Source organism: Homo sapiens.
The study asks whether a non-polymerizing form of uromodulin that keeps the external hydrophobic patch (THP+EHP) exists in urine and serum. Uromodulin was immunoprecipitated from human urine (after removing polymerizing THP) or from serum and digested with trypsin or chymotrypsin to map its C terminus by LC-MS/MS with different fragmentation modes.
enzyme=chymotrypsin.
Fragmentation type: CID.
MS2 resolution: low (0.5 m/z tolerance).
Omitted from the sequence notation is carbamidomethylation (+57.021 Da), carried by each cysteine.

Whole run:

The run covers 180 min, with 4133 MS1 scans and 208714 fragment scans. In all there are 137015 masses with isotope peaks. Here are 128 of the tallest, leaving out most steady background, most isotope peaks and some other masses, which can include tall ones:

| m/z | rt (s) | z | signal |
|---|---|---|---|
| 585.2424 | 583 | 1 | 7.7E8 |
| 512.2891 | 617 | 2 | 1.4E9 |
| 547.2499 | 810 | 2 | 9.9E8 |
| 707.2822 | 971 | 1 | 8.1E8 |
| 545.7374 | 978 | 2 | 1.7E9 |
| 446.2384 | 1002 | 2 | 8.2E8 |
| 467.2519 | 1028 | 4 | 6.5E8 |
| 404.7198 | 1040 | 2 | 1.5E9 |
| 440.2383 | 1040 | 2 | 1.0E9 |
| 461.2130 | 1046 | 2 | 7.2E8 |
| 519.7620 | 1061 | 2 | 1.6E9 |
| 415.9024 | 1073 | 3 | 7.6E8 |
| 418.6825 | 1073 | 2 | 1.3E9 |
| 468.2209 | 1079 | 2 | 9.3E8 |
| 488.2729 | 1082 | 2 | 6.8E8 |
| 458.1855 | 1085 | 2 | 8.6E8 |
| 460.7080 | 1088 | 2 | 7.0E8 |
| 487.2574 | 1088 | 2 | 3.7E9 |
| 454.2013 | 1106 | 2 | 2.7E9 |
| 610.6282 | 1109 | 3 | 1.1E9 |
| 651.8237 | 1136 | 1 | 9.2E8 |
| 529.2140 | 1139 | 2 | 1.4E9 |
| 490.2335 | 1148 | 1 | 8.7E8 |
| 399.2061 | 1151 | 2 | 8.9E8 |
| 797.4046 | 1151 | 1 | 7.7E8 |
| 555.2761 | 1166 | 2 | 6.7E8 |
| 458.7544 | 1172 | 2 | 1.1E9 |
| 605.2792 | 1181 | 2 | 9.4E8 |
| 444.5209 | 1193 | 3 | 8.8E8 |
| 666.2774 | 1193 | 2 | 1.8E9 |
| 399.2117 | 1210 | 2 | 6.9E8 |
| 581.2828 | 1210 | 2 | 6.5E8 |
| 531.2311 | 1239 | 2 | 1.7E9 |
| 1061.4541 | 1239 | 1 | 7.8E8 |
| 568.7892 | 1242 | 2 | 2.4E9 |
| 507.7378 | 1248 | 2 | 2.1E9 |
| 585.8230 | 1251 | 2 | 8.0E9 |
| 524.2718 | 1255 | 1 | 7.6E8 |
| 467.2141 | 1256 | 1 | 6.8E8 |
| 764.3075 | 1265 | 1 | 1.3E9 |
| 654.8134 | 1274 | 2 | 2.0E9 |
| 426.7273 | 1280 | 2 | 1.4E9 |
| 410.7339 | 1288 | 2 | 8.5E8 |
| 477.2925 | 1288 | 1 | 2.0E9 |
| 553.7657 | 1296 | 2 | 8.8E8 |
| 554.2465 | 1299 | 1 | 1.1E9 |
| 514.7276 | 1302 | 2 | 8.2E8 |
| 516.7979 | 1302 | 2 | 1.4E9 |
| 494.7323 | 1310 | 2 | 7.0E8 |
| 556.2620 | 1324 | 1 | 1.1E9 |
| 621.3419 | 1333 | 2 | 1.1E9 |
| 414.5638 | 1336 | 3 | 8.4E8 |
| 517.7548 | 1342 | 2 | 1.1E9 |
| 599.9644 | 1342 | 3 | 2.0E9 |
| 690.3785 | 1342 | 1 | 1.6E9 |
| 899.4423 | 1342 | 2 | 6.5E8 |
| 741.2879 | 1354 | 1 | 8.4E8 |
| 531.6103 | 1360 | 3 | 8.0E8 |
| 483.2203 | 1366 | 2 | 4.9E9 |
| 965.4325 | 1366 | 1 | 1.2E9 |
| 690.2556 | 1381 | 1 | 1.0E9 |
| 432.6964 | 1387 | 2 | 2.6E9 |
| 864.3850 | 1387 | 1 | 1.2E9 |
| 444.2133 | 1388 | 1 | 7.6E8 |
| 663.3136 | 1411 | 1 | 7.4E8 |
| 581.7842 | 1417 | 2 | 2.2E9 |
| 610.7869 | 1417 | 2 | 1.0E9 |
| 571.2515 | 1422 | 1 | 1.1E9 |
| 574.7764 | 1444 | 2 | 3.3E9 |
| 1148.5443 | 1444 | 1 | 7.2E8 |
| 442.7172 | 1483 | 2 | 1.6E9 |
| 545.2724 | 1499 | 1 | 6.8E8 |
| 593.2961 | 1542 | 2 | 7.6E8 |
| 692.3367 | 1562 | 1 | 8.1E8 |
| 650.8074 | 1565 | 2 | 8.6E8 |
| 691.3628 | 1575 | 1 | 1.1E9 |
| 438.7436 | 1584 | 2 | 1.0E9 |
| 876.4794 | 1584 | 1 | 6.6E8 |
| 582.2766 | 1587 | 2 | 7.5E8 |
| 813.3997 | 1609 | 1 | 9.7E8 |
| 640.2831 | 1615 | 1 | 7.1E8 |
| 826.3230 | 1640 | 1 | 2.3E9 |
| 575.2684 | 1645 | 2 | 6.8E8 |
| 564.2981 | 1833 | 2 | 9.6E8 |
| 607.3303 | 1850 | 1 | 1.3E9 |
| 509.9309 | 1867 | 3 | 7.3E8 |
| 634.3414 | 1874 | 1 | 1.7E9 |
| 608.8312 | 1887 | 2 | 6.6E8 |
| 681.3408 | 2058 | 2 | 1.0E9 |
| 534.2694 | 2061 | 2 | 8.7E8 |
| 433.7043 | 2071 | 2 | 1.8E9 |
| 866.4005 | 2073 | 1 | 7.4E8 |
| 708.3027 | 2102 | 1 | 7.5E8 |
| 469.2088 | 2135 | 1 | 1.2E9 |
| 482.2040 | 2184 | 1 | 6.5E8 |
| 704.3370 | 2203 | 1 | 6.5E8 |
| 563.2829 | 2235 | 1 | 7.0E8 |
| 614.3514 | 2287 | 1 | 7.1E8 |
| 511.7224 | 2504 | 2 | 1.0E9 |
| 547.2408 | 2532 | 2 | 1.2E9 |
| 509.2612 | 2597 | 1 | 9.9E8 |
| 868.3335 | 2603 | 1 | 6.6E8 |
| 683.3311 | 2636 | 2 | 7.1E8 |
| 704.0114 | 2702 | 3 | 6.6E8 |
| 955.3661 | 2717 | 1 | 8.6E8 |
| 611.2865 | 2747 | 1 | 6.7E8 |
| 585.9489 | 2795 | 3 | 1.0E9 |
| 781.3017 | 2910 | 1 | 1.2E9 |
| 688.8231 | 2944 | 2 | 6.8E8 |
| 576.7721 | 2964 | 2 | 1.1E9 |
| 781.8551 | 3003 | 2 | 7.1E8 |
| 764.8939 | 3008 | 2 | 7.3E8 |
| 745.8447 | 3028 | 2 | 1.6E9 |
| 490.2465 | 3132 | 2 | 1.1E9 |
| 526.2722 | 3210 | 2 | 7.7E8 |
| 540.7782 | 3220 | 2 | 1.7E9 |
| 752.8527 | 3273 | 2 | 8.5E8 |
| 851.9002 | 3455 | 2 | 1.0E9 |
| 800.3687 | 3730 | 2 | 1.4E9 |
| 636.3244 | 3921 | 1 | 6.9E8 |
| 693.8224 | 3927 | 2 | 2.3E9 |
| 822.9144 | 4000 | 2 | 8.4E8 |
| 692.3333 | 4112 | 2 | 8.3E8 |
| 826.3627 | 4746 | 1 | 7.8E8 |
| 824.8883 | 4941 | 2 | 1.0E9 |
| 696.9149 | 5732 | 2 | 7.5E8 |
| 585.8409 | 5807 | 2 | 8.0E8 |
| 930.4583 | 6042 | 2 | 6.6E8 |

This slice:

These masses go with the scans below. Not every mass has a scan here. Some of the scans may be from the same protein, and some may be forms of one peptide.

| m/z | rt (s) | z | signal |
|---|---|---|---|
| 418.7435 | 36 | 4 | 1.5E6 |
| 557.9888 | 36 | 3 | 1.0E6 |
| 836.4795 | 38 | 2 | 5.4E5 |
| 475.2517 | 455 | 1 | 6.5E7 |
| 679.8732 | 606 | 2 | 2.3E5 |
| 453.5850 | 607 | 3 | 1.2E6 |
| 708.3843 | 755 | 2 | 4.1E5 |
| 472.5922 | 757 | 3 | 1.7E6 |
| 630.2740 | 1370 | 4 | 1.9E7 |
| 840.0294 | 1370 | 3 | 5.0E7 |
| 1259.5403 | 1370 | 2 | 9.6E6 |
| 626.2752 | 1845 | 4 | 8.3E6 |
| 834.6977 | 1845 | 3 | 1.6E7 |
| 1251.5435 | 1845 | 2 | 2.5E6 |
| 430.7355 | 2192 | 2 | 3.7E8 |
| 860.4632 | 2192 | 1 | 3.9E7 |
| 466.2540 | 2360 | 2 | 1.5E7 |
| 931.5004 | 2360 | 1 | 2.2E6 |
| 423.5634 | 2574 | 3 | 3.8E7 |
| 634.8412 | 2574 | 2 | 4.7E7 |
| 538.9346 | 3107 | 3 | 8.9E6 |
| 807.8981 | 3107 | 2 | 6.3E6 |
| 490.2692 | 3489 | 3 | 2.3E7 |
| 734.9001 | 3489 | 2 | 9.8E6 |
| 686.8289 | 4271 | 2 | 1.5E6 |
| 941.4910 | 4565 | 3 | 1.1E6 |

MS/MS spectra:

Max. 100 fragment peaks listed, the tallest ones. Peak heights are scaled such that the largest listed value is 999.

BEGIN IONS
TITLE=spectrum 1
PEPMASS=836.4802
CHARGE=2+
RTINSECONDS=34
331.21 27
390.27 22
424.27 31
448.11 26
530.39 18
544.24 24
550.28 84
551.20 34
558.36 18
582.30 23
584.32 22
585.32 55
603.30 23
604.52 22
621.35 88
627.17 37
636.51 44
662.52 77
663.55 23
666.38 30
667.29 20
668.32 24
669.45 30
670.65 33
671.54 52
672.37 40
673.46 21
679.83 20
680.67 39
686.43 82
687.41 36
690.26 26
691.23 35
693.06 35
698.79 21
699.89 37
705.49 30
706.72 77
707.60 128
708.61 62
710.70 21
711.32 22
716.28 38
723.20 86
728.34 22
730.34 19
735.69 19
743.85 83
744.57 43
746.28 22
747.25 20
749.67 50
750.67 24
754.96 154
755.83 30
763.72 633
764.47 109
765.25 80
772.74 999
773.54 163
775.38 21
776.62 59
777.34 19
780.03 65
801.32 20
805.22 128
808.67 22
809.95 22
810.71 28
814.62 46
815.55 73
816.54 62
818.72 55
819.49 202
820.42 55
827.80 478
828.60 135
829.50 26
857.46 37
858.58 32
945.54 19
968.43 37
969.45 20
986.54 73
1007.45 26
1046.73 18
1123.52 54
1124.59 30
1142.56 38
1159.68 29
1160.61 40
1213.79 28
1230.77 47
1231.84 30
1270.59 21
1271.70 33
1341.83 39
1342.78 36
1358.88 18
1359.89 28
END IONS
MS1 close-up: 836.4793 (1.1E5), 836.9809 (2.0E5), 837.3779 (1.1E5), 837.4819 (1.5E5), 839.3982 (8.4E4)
Fragment matches: y3+ 331.21, b4-H2O+ 424.27, y5+ 530.39, y6-NH3+ 669.45, y6+ 686.43, y6+ isotope 687.41, b7-NH3+ 711.32, b7+ 728.34, y13++ 743.85, b14++ or y14-H2O++ 763.72, y14++ 772.74, y7+ 815.55, parent-H2O++ 827.80, b8+ 857.46, b9-H2O+ 968.43, b9+ 986.54, y10+ 1159.68, y11+ 1230.77, y11+ isotope 1231.84, b11+ 1270.59
Sequence: KGKQANTEERKAALK, probability 99%

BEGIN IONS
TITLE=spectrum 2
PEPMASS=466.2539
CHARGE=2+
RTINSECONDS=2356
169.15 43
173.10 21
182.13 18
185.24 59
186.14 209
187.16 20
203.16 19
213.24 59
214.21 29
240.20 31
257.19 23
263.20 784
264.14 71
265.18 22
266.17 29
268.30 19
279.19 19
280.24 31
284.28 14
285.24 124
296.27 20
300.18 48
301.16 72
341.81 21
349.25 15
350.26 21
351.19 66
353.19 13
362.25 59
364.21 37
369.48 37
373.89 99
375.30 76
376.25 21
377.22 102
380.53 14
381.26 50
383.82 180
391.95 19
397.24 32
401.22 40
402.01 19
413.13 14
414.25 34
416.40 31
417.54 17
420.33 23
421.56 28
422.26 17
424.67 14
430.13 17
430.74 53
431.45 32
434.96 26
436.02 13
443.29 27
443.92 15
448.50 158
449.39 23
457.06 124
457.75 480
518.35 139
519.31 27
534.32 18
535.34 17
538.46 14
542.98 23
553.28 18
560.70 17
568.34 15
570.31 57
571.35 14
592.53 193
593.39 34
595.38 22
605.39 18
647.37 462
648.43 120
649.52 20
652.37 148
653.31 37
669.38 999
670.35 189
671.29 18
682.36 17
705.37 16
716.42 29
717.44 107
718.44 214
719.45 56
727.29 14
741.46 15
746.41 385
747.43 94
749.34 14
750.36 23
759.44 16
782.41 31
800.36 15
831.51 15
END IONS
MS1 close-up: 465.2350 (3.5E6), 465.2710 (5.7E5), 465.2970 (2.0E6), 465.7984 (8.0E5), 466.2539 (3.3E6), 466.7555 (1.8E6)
Fragment matches: b2-NH3+ 169.15, b2+ 186.14, a3+ 257.19, y2+ 263.20, b3+ 285.24, y3+ 362.25, y6++ 373.89, b7++ 383.82, b4-NH3+ 397.24, b4+ 414.25, parent-H2O++ 457.06, y4+ 518.35, y4+ isotope 519.31, b5+ 570.31, b5+ isotope 571.35, y5+ 647.37, y5+ isotope 648.43, b6-NH3+ 652.37, b6-NH3+ isotope 653.31, b6+ 669.38, b6+ isotope 670.35, y6+ 746.41, y6+ isotope 747.43
Sequence: ANVERVPF, probability 99%

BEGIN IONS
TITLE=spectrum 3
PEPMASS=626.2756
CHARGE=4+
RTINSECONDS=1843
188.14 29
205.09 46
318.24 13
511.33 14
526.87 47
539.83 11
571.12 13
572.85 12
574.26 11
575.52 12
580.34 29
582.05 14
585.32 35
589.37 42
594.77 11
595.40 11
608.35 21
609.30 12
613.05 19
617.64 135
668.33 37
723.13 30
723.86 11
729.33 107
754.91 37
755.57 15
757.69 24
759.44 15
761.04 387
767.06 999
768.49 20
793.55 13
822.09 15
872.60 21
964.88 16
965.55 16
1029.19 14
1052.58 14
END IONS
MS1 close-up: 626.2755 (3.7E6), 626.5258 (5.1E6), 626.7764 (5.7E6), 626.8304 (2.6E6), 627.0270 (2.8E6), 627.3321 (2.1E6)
Fragment matches: y1+ 205.09, b10++ 526.87, b21+++ 729.33, b22-H2O+++ or b22-NH3+++ 761.04, b22+++ 767.06, b17++ 872.60
Sequence: HTSTAM(ox)AAQHGMDDDGTGQKQIW, probability 75% or HTSTAMAAQHGM(ox)DDDGTGQKQIW, probability 15%
The peaks do not settle the modification site.

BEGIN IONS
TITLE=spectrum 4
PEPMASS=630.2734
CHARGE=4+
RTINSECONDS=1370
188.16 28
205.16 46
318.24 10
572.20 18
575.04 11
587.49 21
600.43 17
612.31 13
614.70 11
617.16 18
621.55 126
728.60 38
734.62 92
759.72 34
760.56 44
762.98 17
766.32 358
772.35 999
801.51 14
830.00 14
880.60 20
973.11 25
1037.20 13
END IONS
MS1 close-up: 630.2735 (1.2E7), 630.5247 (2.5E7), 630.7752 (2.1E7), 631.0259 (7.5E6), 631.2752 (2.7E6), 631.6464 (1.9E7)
Fragment matches: y1+ 205.16, y2+ 318.24, b17+++ 587.49, b22-H2O+++ 766.32, b22+++ 772.35, b17++ 880.60, b19++ 973.11
Sequence: HTSTAM(ox)AAQHGM(ox)DDDGTGQKQIW, probability 90%

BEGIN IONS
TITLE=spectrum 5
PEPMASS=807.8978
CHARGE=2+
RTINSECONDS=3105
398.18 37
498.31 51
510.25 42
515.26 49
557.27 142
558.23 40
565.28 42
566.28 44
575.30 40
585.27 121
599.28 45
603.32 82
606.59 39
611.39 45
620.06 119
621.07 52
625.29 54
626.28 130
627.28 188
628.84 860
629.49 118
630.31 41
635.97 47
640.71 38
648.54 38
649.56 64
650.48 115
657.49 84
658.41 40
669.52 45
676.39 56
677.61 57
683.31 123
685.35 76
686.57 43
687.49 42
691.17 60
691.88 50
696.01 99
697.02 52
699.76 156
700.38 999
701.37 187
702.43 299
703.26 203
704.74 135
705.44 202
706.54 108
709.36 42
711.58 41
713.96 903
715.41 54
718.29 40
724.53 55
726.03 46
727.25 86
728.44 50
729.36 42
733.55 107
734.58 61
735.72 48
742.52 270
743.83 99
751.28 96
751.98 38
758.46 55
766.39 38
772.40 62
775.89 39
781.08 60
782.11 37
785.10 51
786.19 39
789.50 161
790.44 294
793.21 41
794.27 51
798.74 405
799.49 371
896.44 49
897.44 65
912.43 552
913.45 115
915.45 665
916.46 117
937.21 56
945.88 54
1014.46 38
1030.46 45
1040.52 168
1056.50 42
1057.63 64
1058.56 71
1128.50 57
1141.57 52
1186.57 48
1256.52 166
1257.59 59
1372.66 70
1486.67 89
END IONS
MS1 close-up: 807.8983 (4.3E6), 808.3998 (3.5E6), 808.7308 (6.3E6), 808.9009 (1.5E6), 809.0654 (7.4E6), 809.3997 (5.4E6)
Fragment matches: y6-H2O+ or a4+ 557.27, y6+ 575.30, b4+ 585.27, b10++ 628.84, b11++ 657.49, b5-NH3+ 683.31, y7-H2O+ 685.35, b5+ 700.38, b5+ isotope 701.37, b12++ 713.96, b13++ 742.52, y13++ 743.83, parent-H2O++ 798.74, y9-H2O+ 897.44, b7+ 912.43, b7+ isotope 913.45, y9+ 915.45, y9+ isotope 916.46, y10+ 1030.46, b8+ 1040.52, b9+ 1141.57, y11+ 1186.57, b10+ 1256.52, b10+ isotope 1257.59, y12+ 1372.66, y13+ 1486.67
Sequence: KNWRDPDQTDGLGL, probability 99%

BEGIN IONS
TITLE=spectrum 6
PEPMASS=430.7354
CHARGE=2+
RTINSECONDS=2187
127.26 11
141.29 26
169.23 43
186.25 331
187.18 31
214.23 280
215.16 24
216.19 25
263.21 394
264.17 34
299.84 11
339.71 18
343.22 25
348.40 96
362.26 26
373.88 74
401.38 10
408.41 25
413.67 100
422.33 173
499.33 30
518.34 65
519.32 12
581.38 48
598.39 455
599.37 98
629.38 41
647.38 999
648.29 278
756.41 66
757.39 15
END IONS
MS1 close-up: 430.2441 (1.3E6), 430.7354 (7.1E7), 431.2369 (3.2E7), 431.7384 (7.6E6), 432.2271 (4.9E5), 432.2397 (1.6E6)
Relative to scan 2, the neutral mass is about 71.04 Da lighter. Shared peaks include scan 2's y2+, y3+, y4+, y5+ and y6++. Moved by the same mass, divided by the ion's charge: scan 2's b3+ to 214.23 (b2+ here), b4+ to 343.22 (b3+ here), b5+ to 499.33 (b4+ here), b6+ to 598.39 (b5+ here), b7++ to 348.40 (b6++ here).
Fragment matches: a2+ 186.25, b2+ 214.23, y2+ 263.21, b3+ 343.22, b6++ 348.40, y3+ 362.26, y6++ 373.88, b4+ 499.33, y4+ 518.34, y4+ isotope 519.32, b5-NH3+ 581.38, b5+ 598.39, b5+ isotope 599.37, y5-H2O+ 629.38, y5+ 647.38, y5+ isotope 648.29
Sequence: NVERVPF, probability 99%

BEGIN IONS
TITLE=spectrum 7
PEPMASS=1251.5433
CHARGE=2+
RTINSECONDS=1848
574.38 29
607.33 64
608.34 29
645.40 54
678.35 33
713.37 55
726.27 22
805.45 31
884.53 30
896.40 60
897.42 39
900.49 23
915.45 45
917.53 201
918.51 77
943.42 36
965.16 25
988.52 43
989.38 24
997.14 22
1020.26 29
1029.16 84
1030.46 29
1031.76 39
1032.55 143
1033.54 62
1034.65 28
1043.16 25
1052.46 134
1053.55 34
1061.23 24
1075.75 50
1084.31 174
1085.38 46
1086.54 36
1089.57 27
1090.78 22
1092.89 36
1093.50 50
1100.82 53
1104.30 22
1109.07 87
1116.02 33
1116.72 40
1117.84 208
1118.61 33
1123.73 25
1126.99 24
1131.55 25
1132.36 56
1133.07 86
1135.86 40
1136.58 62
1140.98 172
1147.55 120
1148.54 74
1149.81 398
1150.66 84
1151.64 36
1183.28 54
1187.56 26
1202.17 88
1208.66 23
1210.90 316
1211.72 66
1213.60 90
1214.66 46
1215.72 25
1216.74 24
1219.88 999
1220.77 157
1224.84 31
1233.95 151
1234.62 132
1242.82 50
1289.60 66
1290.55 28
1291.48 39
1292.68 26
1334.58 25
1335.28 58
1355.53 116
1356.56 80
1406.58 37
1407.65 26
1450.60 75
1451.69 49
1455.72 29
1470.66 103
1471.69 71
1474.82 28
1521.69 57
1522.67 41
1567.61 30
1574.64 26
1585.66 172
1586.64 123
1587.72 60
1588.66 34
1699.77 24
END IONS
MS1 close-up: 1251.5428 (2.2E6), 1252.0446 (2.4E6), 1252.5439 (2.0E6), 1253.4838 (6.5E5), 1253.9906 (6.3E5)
Fragment matches: y4+ 574.38, b6+ 645.40, y8-NH3+ 900.49, b9+ 915.45, y8+ 917.53, y8+ isotope 918.51, b20++ 1029.16, y9+ 1032.55, y9+ isotope 1033.54, b10+ 1052.46, b10+ isotope 1053.55, y10+ 1147.55, y10+ isotope 1148.54, b22++ 1149.81, b13+ 1355.53, b13+ isotope 1356.56, y13+ 1450.60, y13+ isotope 1451.69, b14+ 1470.66, b14+ isotope 1471.69, b15-H2O+ 1567.61, b15+ 1585.66, b15+ isotope 1586.64
Sequence: HTSTAM(ox)AAQHGMDDDGTGQKQIW, probability 99%

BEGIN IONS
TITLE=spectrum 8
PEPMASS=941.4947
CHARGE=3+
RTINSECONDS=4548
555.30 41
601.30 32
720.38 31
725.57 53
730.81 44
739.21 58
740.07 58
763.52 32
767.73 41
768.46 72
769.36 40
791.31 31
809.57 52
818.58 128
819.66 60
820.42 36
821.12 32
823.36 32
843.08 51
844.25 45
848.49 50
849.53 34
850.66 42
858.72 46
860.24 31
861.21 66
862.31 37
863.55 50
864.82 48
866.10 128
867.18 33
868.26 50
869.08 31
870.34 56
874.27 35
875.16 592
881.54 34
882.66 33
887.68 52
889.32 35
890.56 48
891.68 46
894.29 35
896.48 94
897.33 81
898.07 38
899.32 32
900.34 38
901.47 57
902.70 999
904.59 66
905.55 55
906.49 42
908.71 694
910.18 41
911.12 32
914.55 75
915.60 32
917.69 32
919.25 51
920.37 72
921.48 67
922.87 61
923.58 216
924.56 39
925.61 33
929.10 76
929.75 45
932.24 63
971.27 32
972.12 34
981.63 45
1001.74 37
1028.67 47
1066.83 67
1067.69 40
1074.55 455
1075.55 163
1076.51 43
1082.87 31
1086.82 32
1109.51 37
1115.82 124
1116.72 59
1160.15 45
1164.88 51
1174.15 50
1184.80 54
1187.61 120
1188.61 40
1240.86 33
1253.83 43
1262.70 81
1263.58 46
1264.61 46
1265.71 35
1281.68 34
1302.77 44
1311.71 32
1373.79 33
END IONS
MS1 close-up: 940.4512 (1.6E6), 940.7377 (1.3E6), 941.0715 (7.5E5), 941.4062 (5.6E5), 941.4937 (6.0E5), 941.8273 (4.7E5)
Fragment matches: b6+ 768.46, b6+ isotope 769.36, b14++ 818.58, b15-H2O++ 866.10, b15++ 875.16, b16++ 923.58, y10+ 1074.55, y10+ isotope 1075.55, y11+ 1187.61, y11+ isotope 1188.61, y13+ 1373.79
Sequence: ITKM(ox)DYPKQTQVSVLPEGGETPLFK, probability 90%

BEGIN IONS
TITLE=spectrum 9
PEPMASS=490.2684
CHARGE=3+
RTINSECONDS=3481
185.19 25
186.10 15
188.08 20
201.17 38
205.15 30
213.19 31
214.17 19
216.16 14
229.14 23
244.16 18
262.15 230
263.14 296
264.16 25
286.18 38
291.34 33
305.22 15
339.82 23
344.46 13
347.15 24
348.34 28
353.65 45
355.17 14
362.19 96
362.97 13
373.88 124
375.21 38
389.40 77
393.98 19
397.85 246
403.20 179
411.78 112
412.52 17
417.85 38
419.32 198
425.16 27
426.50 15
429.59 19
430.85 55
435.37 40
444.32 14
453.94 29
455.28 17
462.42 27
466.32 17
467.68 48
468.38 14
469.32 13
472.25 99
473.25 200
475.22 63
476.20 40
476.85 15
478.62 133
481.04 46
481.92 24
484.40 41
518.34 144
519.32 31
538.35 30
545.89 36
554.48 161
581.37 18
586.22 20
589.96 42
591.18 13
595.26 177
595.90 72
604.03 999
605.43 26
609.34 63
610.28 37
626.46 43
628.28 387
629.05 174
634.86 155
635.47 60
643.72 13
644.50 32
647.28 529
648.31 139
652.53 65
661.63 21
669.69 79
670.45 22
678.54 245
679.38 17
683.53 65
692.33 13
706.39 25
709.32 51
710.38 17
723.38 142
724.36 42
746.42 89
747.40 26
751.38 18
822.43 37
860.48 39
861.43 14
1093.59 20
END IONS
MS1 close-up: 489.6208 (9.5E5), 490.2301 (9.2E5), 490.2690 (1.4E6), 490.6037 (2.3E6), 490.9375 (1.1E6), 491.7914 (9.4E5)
Relative to scan 2, the neutral mass is about 537.29 Da heavier. Shared peaks include scan 2's y2+, y3+, y4+, y5+, y6+ and y6++. Shifted by that mass, divided by the ion's charge: that scan's b2+ to 723.38 (b7+ here), b3+ to 822.43 (b8+ here), b7++ to 652.53 (b12++ here).
Fragment matches: b2+ 201.17, y2+ 263.14, y3+ 362.19, y6++ 373.88, b8++ 411.78, b4+ 425.16, y7++ 430.85, y4+ 518.34, y4+ isotope 519.32, b5+ 538.35, b10++ 554.48, b11++ 604.03, b6+ 609.34, y11++ 634.86, y5+ 647.28, y5+ isotope 648.31, b12++ 652.53, y12++ 678.54, b7-NH3+ 706.39, b7+ 723.38, b7+ isotope 724.36, y6+ 746.42, y6+ isotope 747.40, b8+ 822.43, y7+ 860.48, y7+ isotope 861.43
Sequence: LSSHIANVERVPF, probability 99%

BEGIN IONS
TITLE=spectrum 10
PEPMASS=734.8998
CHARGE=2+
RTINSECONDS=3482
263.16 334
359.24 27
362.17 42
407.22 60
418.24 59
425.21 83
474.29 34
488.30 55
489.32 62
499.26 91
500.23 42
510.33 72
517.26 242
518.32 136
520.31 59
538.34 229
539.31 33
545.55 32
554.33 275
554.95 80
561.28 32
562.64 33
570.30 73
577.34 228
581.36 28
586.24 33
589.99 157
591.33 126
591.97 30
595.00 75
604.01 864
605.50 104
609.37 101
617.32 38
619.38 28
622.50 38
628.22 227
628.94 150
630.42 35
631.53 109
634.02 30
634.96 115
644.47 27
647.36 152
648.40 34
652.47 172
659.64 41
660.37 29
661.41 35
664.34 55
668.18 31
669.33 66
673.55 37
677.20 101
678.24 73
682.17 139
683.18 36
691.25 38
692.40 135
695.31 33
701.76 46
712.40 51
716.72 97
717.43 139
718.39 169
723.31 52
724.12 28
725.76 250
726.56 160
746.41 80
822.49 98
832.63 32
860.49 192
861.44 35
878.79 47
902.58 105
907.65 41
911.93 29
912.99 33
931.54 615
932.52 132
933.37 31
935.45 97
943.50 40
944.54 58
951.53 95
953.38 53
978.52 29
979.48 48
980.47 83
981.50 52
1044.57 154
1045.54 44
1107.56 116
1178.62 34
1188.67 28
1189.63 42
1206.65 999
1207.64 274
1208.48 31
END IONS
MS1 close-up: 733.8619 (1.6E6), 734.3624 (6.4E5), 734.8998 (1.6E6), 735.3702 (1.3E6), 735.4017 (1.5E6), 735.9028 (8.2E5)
Same neutral mass as scan 9, in a different charge state and at about the same time. Recurring here: that scan's b11++, b12++, y2+, y4+, y5+, y6+, y7+ and y11++.
Fragment matches: y2+ 263.16, b4-H2O+ 407.22, b4+ 425.21, a5+ 510.33, y4+ 518.32, b5-H2O+ 520.31, b5+ 538.34, b5+ isotope 539.31, b10++ 554.33, a6+ 581.36, b6-H2O+ or y10++ 591.33, b11++ 604.01, b6+ 609.37, y5-NH3+ 630.42, y11++ 634.96, y5+ 647.36, y5+ isotope 648.40, b12++ 652.47, b7+ 723.31, b7+ isotope 724.12, parent-H2O++ 725.76, y6+ 746.41, b8+ 822.49, y7+ 860.49, y7+ isotope 861.44, y8+ 931.54, y8+ isotope 932.52, b9+ 951.53, y9+ 1044.57, y9+ isotope 1045.54, b10+ 1107.56, b11-H2O+ 1188.67, b11-NH3+ 1189.63, b11+ 1206.65, b11+ isotope 1207.64
Sequence: LSSHIANVERVPF, probability 99%

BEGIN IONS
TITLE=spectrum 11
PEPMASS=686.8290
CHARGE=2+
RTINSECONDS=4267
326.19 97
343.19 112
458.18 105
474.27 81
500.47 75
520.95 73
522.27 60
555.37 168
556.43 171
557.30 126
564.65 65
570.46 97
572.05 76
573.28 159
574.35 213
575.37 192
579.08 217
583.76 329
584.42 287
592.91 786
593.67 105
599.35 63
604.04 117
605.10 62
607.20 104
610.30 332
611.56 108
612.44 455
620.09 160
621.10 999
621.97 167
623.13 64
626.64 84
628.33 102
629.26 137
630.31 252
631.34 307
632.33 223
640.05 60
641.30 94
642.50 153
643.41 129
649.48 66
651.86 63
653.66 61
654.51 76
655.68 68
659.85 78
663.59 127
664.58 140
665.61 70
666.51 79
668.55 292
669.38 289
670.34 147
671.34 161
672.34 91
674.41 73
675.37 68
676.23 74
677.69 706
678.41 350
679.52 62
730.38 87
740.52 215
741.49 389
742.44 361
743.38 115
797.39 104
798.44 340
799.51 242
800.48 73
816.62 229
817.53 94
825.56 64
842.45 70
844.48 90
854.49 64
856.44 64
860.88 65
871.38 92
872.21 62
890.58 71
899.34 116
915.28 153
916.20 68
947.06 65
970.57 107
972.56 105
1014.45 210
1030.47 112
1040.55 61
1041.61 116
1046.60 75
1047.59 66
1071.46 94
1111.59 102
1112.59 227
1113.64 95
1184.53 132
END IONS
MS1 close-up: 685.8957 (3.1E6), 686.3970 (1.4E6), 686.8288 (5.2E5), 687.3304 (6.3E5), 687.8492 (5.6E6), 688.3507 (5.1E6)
Compared with scan 5, the neutral mass is about 242.14 Da lighter. Shared peaks include scan 5's y10+. Shifted by that mass: scan 5's b4+ to 343.19 (b2+ here), b5+ to 458.18 (b3+ here), b8+ to 798.44 (b6+ here), b9+ to 899.34 (b7+ here), b10+ to 1014.45 (b8+ here).
Fragment matches: b2-NH3+ 326.19, b2+ 343.19, b3+ 458.18, y5+ 474.27, b4+ 555.37, b10++ 592.91, parent-H2O++ 677.69, b6+ 798.44, b7+ 899.34, b8+ 1014.45, y10+ 1030.47, b9+ 1071.46, b10+ 1184.53
Sequence: WRDPDQTDGLGL, probability 99%

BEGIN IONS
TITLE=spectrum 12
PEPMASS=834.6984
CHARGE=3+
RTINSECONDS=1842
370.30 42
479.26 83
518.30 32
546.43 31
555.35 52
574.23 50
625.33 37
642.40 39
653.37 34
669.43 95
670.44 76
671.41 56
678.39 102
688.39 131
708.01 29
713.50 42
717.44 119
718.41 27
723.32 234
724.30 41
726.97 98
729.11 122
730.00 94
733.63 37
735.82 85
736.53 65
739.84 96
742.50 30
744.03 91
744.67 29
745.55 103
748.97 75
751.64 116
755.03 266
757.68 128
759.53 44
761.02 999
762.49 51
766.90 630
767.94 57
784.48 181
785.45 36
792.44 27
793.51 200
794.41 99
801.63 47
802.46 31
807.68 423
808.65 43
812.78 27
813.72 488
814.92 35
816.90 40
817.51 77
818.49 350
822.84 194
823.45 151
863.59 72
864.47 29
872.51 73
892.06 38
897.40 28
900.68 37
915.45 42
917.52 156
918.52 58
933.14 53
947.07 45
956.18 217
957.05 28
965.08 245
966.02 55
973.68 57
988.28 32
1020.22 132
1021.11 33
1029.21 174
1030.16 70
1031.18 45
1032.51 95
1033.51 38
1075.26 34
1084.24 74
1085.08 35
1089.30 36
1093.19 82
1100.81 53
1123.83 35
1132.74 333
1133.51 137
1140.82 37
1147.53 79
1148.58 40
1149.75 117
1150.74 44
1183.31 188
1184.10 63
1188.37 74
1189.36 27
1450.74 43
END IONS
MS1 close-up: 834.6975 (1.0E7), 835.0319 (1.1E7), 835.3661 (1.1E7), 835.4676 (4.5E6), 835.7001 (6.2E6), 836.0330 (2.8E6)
The same neutral mass as scan 7, at another charge and at about the same time. Recurring here: scan 7's b9+, b20++, b22++, y8+, y9+, y10+ and y13+.
Fragment matches: b11++ 555.35, b13-H2O++ or y18+++ 669.43, b13++ 678.39, y12-H2O++ or a7+ 688.39, b14-H2O++ 726.97, b21+++ 729.11, b14++ 735.82, y6+ 759.53, b22+++ 766.90, b15-H2O++ 784.48, b15++ 793.51, b17++ 872.51, b9-H2O+ 897.40, b9+ 915.45, y8+ 917.52, y8+ isotope 918.52, b19++ 965.08, b20++ 1029.21, y9+ 1032.51, y9+ isotope 1033.51, b21++ 1093.19, y21++ 1132.74, y10+ 1147.53, y10+ isotope 1148.58, b22++ 1149.75, y22++ 1183.31, y13+ 1450.74
Sequence: HTSTAM(ox)AAQHGMDDDGTGQKQIW, probability 99%

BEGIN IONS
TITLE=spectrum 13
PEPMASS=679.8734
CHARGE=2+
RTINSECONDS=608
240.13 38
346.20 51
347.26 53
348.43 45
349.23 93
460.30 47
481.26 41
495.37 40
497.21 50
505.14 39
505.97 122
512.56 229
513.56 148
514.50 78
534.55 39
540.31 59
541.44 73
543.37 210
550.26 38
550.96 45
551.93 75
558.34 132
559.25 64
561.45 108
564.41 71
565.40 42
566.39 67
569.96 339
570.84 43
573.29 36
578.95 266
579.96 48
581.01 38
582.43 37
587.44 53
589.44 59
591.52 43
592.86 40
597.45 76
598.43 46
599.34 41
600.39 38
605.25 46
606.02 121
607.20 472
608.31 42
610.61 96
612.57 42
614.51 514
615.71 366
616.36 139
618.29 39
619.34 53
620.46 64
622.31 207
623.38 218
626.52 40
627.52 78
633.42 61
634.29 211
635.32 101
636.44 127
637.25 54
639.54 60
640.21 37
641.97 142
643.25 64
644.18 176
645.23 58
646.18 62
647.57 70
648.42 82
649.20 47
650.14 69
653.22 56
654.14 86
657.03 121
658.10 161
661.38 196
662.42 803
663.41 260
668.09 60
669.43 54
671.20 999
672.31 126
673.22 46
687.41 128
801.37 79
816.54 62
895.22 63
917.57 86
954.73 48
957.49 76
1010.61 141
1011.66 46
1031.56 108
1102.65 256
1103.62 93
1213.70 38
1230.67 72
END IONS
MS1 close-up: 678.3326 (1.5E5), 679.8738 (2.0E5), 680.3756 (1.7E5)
Fragment matches: b2-NH3+ 240.13, y5-H2O+ 540.31, y5-NH3+ 541.44, b5+ 543.37, y5+ 558.34, y5+ isotope 559.25, b10-H2O++ 569.96, b10++ 578.95, b11++ 614.51, y6-H2O+ 669.43, parent-H2O++ 671.20, y6+ 687.41, b7+ 801.37, y7+ 816.54, y8+ 917.57, b8+ 957.49, y9+ 1031.56, y10+ 1102.65, y10+ isotope 1103.62, y11-NH3+ 1213.70, y11+ 1230.67
Sequence: KQANTEERKAAL, probability 99%

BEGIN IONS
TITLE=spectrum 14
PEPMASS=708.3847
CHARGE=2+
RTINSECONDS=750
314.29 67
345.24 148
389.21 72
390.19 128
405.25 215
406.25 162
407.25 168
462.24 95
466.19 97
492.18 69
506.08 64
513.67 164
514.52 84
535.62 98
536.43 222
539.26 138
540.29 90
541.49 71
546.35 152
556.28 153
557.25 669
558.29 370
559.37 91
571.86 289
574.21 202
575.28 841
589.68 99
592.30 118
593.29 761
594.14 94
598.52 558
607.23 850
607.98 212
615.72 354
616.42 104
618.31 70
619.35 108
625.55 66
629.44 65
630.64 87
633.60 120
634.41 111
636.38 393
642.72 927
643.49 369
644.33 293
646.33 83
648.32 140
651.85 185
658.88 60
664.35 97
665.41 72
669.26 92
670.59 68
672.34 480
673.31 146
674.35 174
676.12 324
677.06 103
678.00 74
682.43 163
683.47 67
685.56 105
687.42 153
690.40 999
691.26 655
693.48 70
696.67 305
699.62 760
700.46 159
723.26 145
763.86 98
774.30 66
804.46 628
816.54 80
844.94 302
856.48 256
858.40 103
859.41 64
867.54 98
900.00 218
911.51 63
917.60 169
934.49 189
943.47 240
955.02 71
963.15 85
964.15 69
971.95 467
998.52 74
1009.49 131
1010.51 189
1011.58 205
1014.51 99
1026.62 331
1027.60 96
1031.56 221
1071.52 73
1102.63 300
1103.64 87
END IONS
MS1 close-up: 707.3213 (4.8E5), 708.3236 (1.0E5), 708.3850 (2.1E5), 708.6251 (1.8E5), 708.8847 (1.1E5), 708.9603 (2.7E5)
Against scan 13, the neutral mass is about 57.02 Da heavier. Recurring here: that scan's y6+, y7+, y8+, y9+ and y10+. Moved by the same mass: scan 13's b7+ to 858.40 (b8+ here), b8+ to 1014.51 (b9+ here).
Fragment matches: b3+ 314.29, y11++ 615.72, y6+ 687.42, parent-H2O++ 699.62, y7+ 816.54, b8+ 858.40, b8+ isotope 859.41, y8+ 917.60, b9+ 1014.51, y9+ 1031.56, y10+ 1102.63, y10+ isotope 1103.64
Sequence: GKQANTEERKAAL, probability 99%

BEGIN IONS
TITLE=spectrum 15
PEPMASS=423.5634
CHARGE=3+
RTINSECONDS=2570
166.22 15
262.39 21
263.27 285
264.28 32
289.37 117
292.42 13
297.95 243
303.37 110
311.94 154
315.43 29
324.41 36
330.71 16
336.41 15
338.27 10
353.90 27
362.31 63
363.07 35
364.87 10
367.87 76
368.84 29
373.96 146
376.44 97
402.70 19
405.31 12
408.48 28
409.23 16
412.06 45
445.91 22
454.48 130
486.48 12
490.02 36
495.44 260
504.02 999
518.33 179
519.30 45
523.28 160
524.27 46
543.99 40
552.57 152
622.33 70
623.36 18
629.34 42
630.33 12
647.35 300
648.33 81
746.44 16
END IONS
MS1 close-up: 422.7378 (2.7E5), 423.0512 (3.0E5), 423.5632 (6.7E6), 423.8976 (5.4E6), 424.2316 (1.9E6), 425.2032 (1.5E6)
Compared with scan 9, the neutral mass is about 200.12 Da lighter. Recurring here: that scan's y2+, y3+, y4+, y5+, y6+ and y6++. Moved by the same mass, divided by the ion's charge: that scan's b7+ to 523.28 (b5+ here), b8+ to 622.33 (b6+ here), b8++ to 311.94 (b6++ here), b10++ to 454.48 (b8++ here), b11++ to 504.02 (b9++ here).
Fragment matches: b5++ 262.39, y2+ 263.27, b8+++ or b6-NH3++ 303.37, b6++ 311.94, y5++ 324.41, y3+ 362.31, y6++ 373.96, b7++ 376.44, b8++ 454.48, b9++ 504.02, y4+ 518.33, y4+ isotope 519.30, b5+ 523.28, b5+ isotope 524.27, b10++ 552.57, b6+ 622.33, b6+ isotope 623.36, y5-H2O+ 629.34, y5-H2O+ isotope 630.33, y5+ 647.35, y5+ isotope 648.33, y6+ 746.44
Sequence: SHIANVERVPF, probability 99%

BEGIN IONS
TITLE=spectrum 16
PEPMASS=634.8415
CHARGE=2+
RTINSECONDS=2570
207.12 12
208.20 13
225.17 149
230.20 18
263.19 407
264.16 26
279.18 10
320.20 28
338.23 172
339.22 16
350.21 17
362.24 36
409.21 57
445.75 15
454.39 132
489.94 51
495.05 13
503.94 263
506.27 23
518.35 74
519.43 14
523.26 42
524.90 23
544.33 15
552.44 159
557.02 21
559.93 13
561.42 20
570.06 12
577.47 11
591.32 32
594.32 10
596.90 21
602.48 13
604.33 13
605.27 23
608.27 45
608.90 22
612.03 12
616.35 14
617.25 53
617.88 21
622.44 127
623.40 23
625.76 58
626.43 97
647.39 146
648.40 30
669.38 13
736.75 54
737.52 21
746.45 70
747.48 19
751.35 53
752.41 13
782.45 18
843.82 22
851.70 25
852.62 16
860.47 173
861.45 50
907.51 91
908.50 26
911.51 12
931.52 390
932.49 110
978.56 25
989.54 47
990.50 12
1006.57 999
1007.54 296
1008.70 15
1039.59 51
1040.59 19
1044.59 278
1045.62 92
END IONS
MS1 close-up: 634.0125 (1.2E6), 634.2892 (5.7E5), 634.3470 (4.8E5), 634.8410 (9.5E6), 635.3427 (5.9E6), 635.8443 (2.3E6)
Same neutral mass as scan 15, at another charge and at about the same time. Recurring here: scan 15's b8++, b9++, b10++, y2+, y3+, y4+, y5+ and y6+.
Fragment matches: b2+ 225.17, y2+ 263.19, b3-H2O+ 320.20, b3+ 338.23, y3+ 362.24, b4+ 409.21, b8++ 454.39, b9++ 503.94, b5-NH3+ 506.27, y4+ 518.35, y4+ isotope 519.43, b5+ 523.26, b10++ 552.44, y10++ 591.32, b6-NH3+ 605.27, b6+ 622.44, b6+ isotope 623.40, y5+ 647.39, y5+ isotope 648.40, y6+ 746.45, y6+ isotope 747.48, b7+ 751.35, b7+ isotope 752.41, y7+ 860.47, y7+ isotope 861.45, b8+ 907.51, b8+ isotope 908.50, y8+ 931.52, y8+ isotope 932.49, a9+ 978.56, b9-NH3+ 989.54, b9-NH3+ isotope 990.50, b9+ 1006.57, b9+ isotope 1007.54, y9+ 1044.59, y9+ isotope 1045.62
Sequence: SHIANVERVPF, probability 99%

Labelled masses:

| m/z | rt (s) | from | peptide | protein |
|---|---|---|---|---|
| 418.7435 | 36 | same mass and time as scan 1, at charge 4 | KGKQANTEERKAALK | GSN |
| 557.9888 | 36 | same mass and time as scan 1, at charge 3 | KGKQANTEERKAALK | GSN |
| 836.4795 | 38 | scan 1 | KGKQANTEERKAALK | GSN |
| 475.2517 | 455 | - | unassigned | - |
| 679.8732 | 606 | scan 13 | KQANTEERKAAL | GSN |
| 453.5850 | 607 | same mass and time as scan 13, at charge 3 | KQANTEERKAAL | GSN |
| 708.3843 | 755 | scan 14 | GKQANTEERKAAL | GSN |
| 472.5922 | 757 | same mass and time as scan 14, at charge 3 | GKQANTEERKAAL | GSN |
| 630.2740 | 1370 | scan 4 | HTSTAM(ox)AAQHGM(ox)DDDGTGQKQIW | GSN |
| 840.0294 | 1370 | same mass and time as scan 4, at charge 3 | HTSTAM(ox)AAQHGM(ox)DDDGTGQKQIW | GSN |
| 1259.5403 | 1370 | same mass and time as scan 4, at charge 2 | HTSTAM(ox)AAQHGM(ox)DDDGTGQKQIW | GSN |
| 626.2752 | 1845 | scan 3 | HTSTAM(ox)AAQHGMDDDGTGQKQIW (site uncertain) | GSN |
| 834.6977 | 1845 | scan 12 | HTSTAM(ox)AAQHGMDDDGTGQKQIW | GSN |
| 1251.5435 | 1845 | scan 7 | HTSTAM(ox)AAQHGMDDDGTGQKQIW | GSN |
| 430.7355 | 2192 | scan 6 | NVERVPF | GSN |
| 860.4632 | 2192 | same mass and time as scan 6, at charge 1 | NVERVPF | GSN |
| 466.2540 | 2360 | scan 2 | ANVERVPF | GSN |
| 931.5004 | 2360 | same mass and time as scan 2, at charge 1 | ANVERVPF | GSN |
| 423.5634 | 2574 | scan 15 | SHIANVERVPF | GSN |
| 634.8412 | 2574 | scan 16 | SHIANVERVPF | GSN |
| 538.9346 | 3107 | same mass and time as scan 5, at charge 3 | KNWRDPDQTDGLGL | GSN |
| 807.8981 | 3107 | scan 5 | KNWRDPDQTDGLGL | GSN |
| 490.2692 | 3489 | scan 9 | LSSHIANVERVPF | GSN |
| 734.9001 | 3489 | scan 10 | LSSHIANVERVPF | GSN |
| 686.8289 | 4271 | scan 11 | WRDPDQTDGLGL | GSN |
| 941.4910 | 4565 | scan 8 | ITKM(ox)DYPKQTQVSVLPEGGETPLFK | GSN |

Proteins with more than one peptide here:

- Scans 1, 2, 3, 4, 5, 6, 7, 8, 9, 10, 11, 12, 13, 14, 15 and 16: 11 peptides of Gelsolin (GSN, P06396). These scans cover residues 346-360, 366-390, 394-407, 410-422 and 428-450 of its 782 residues.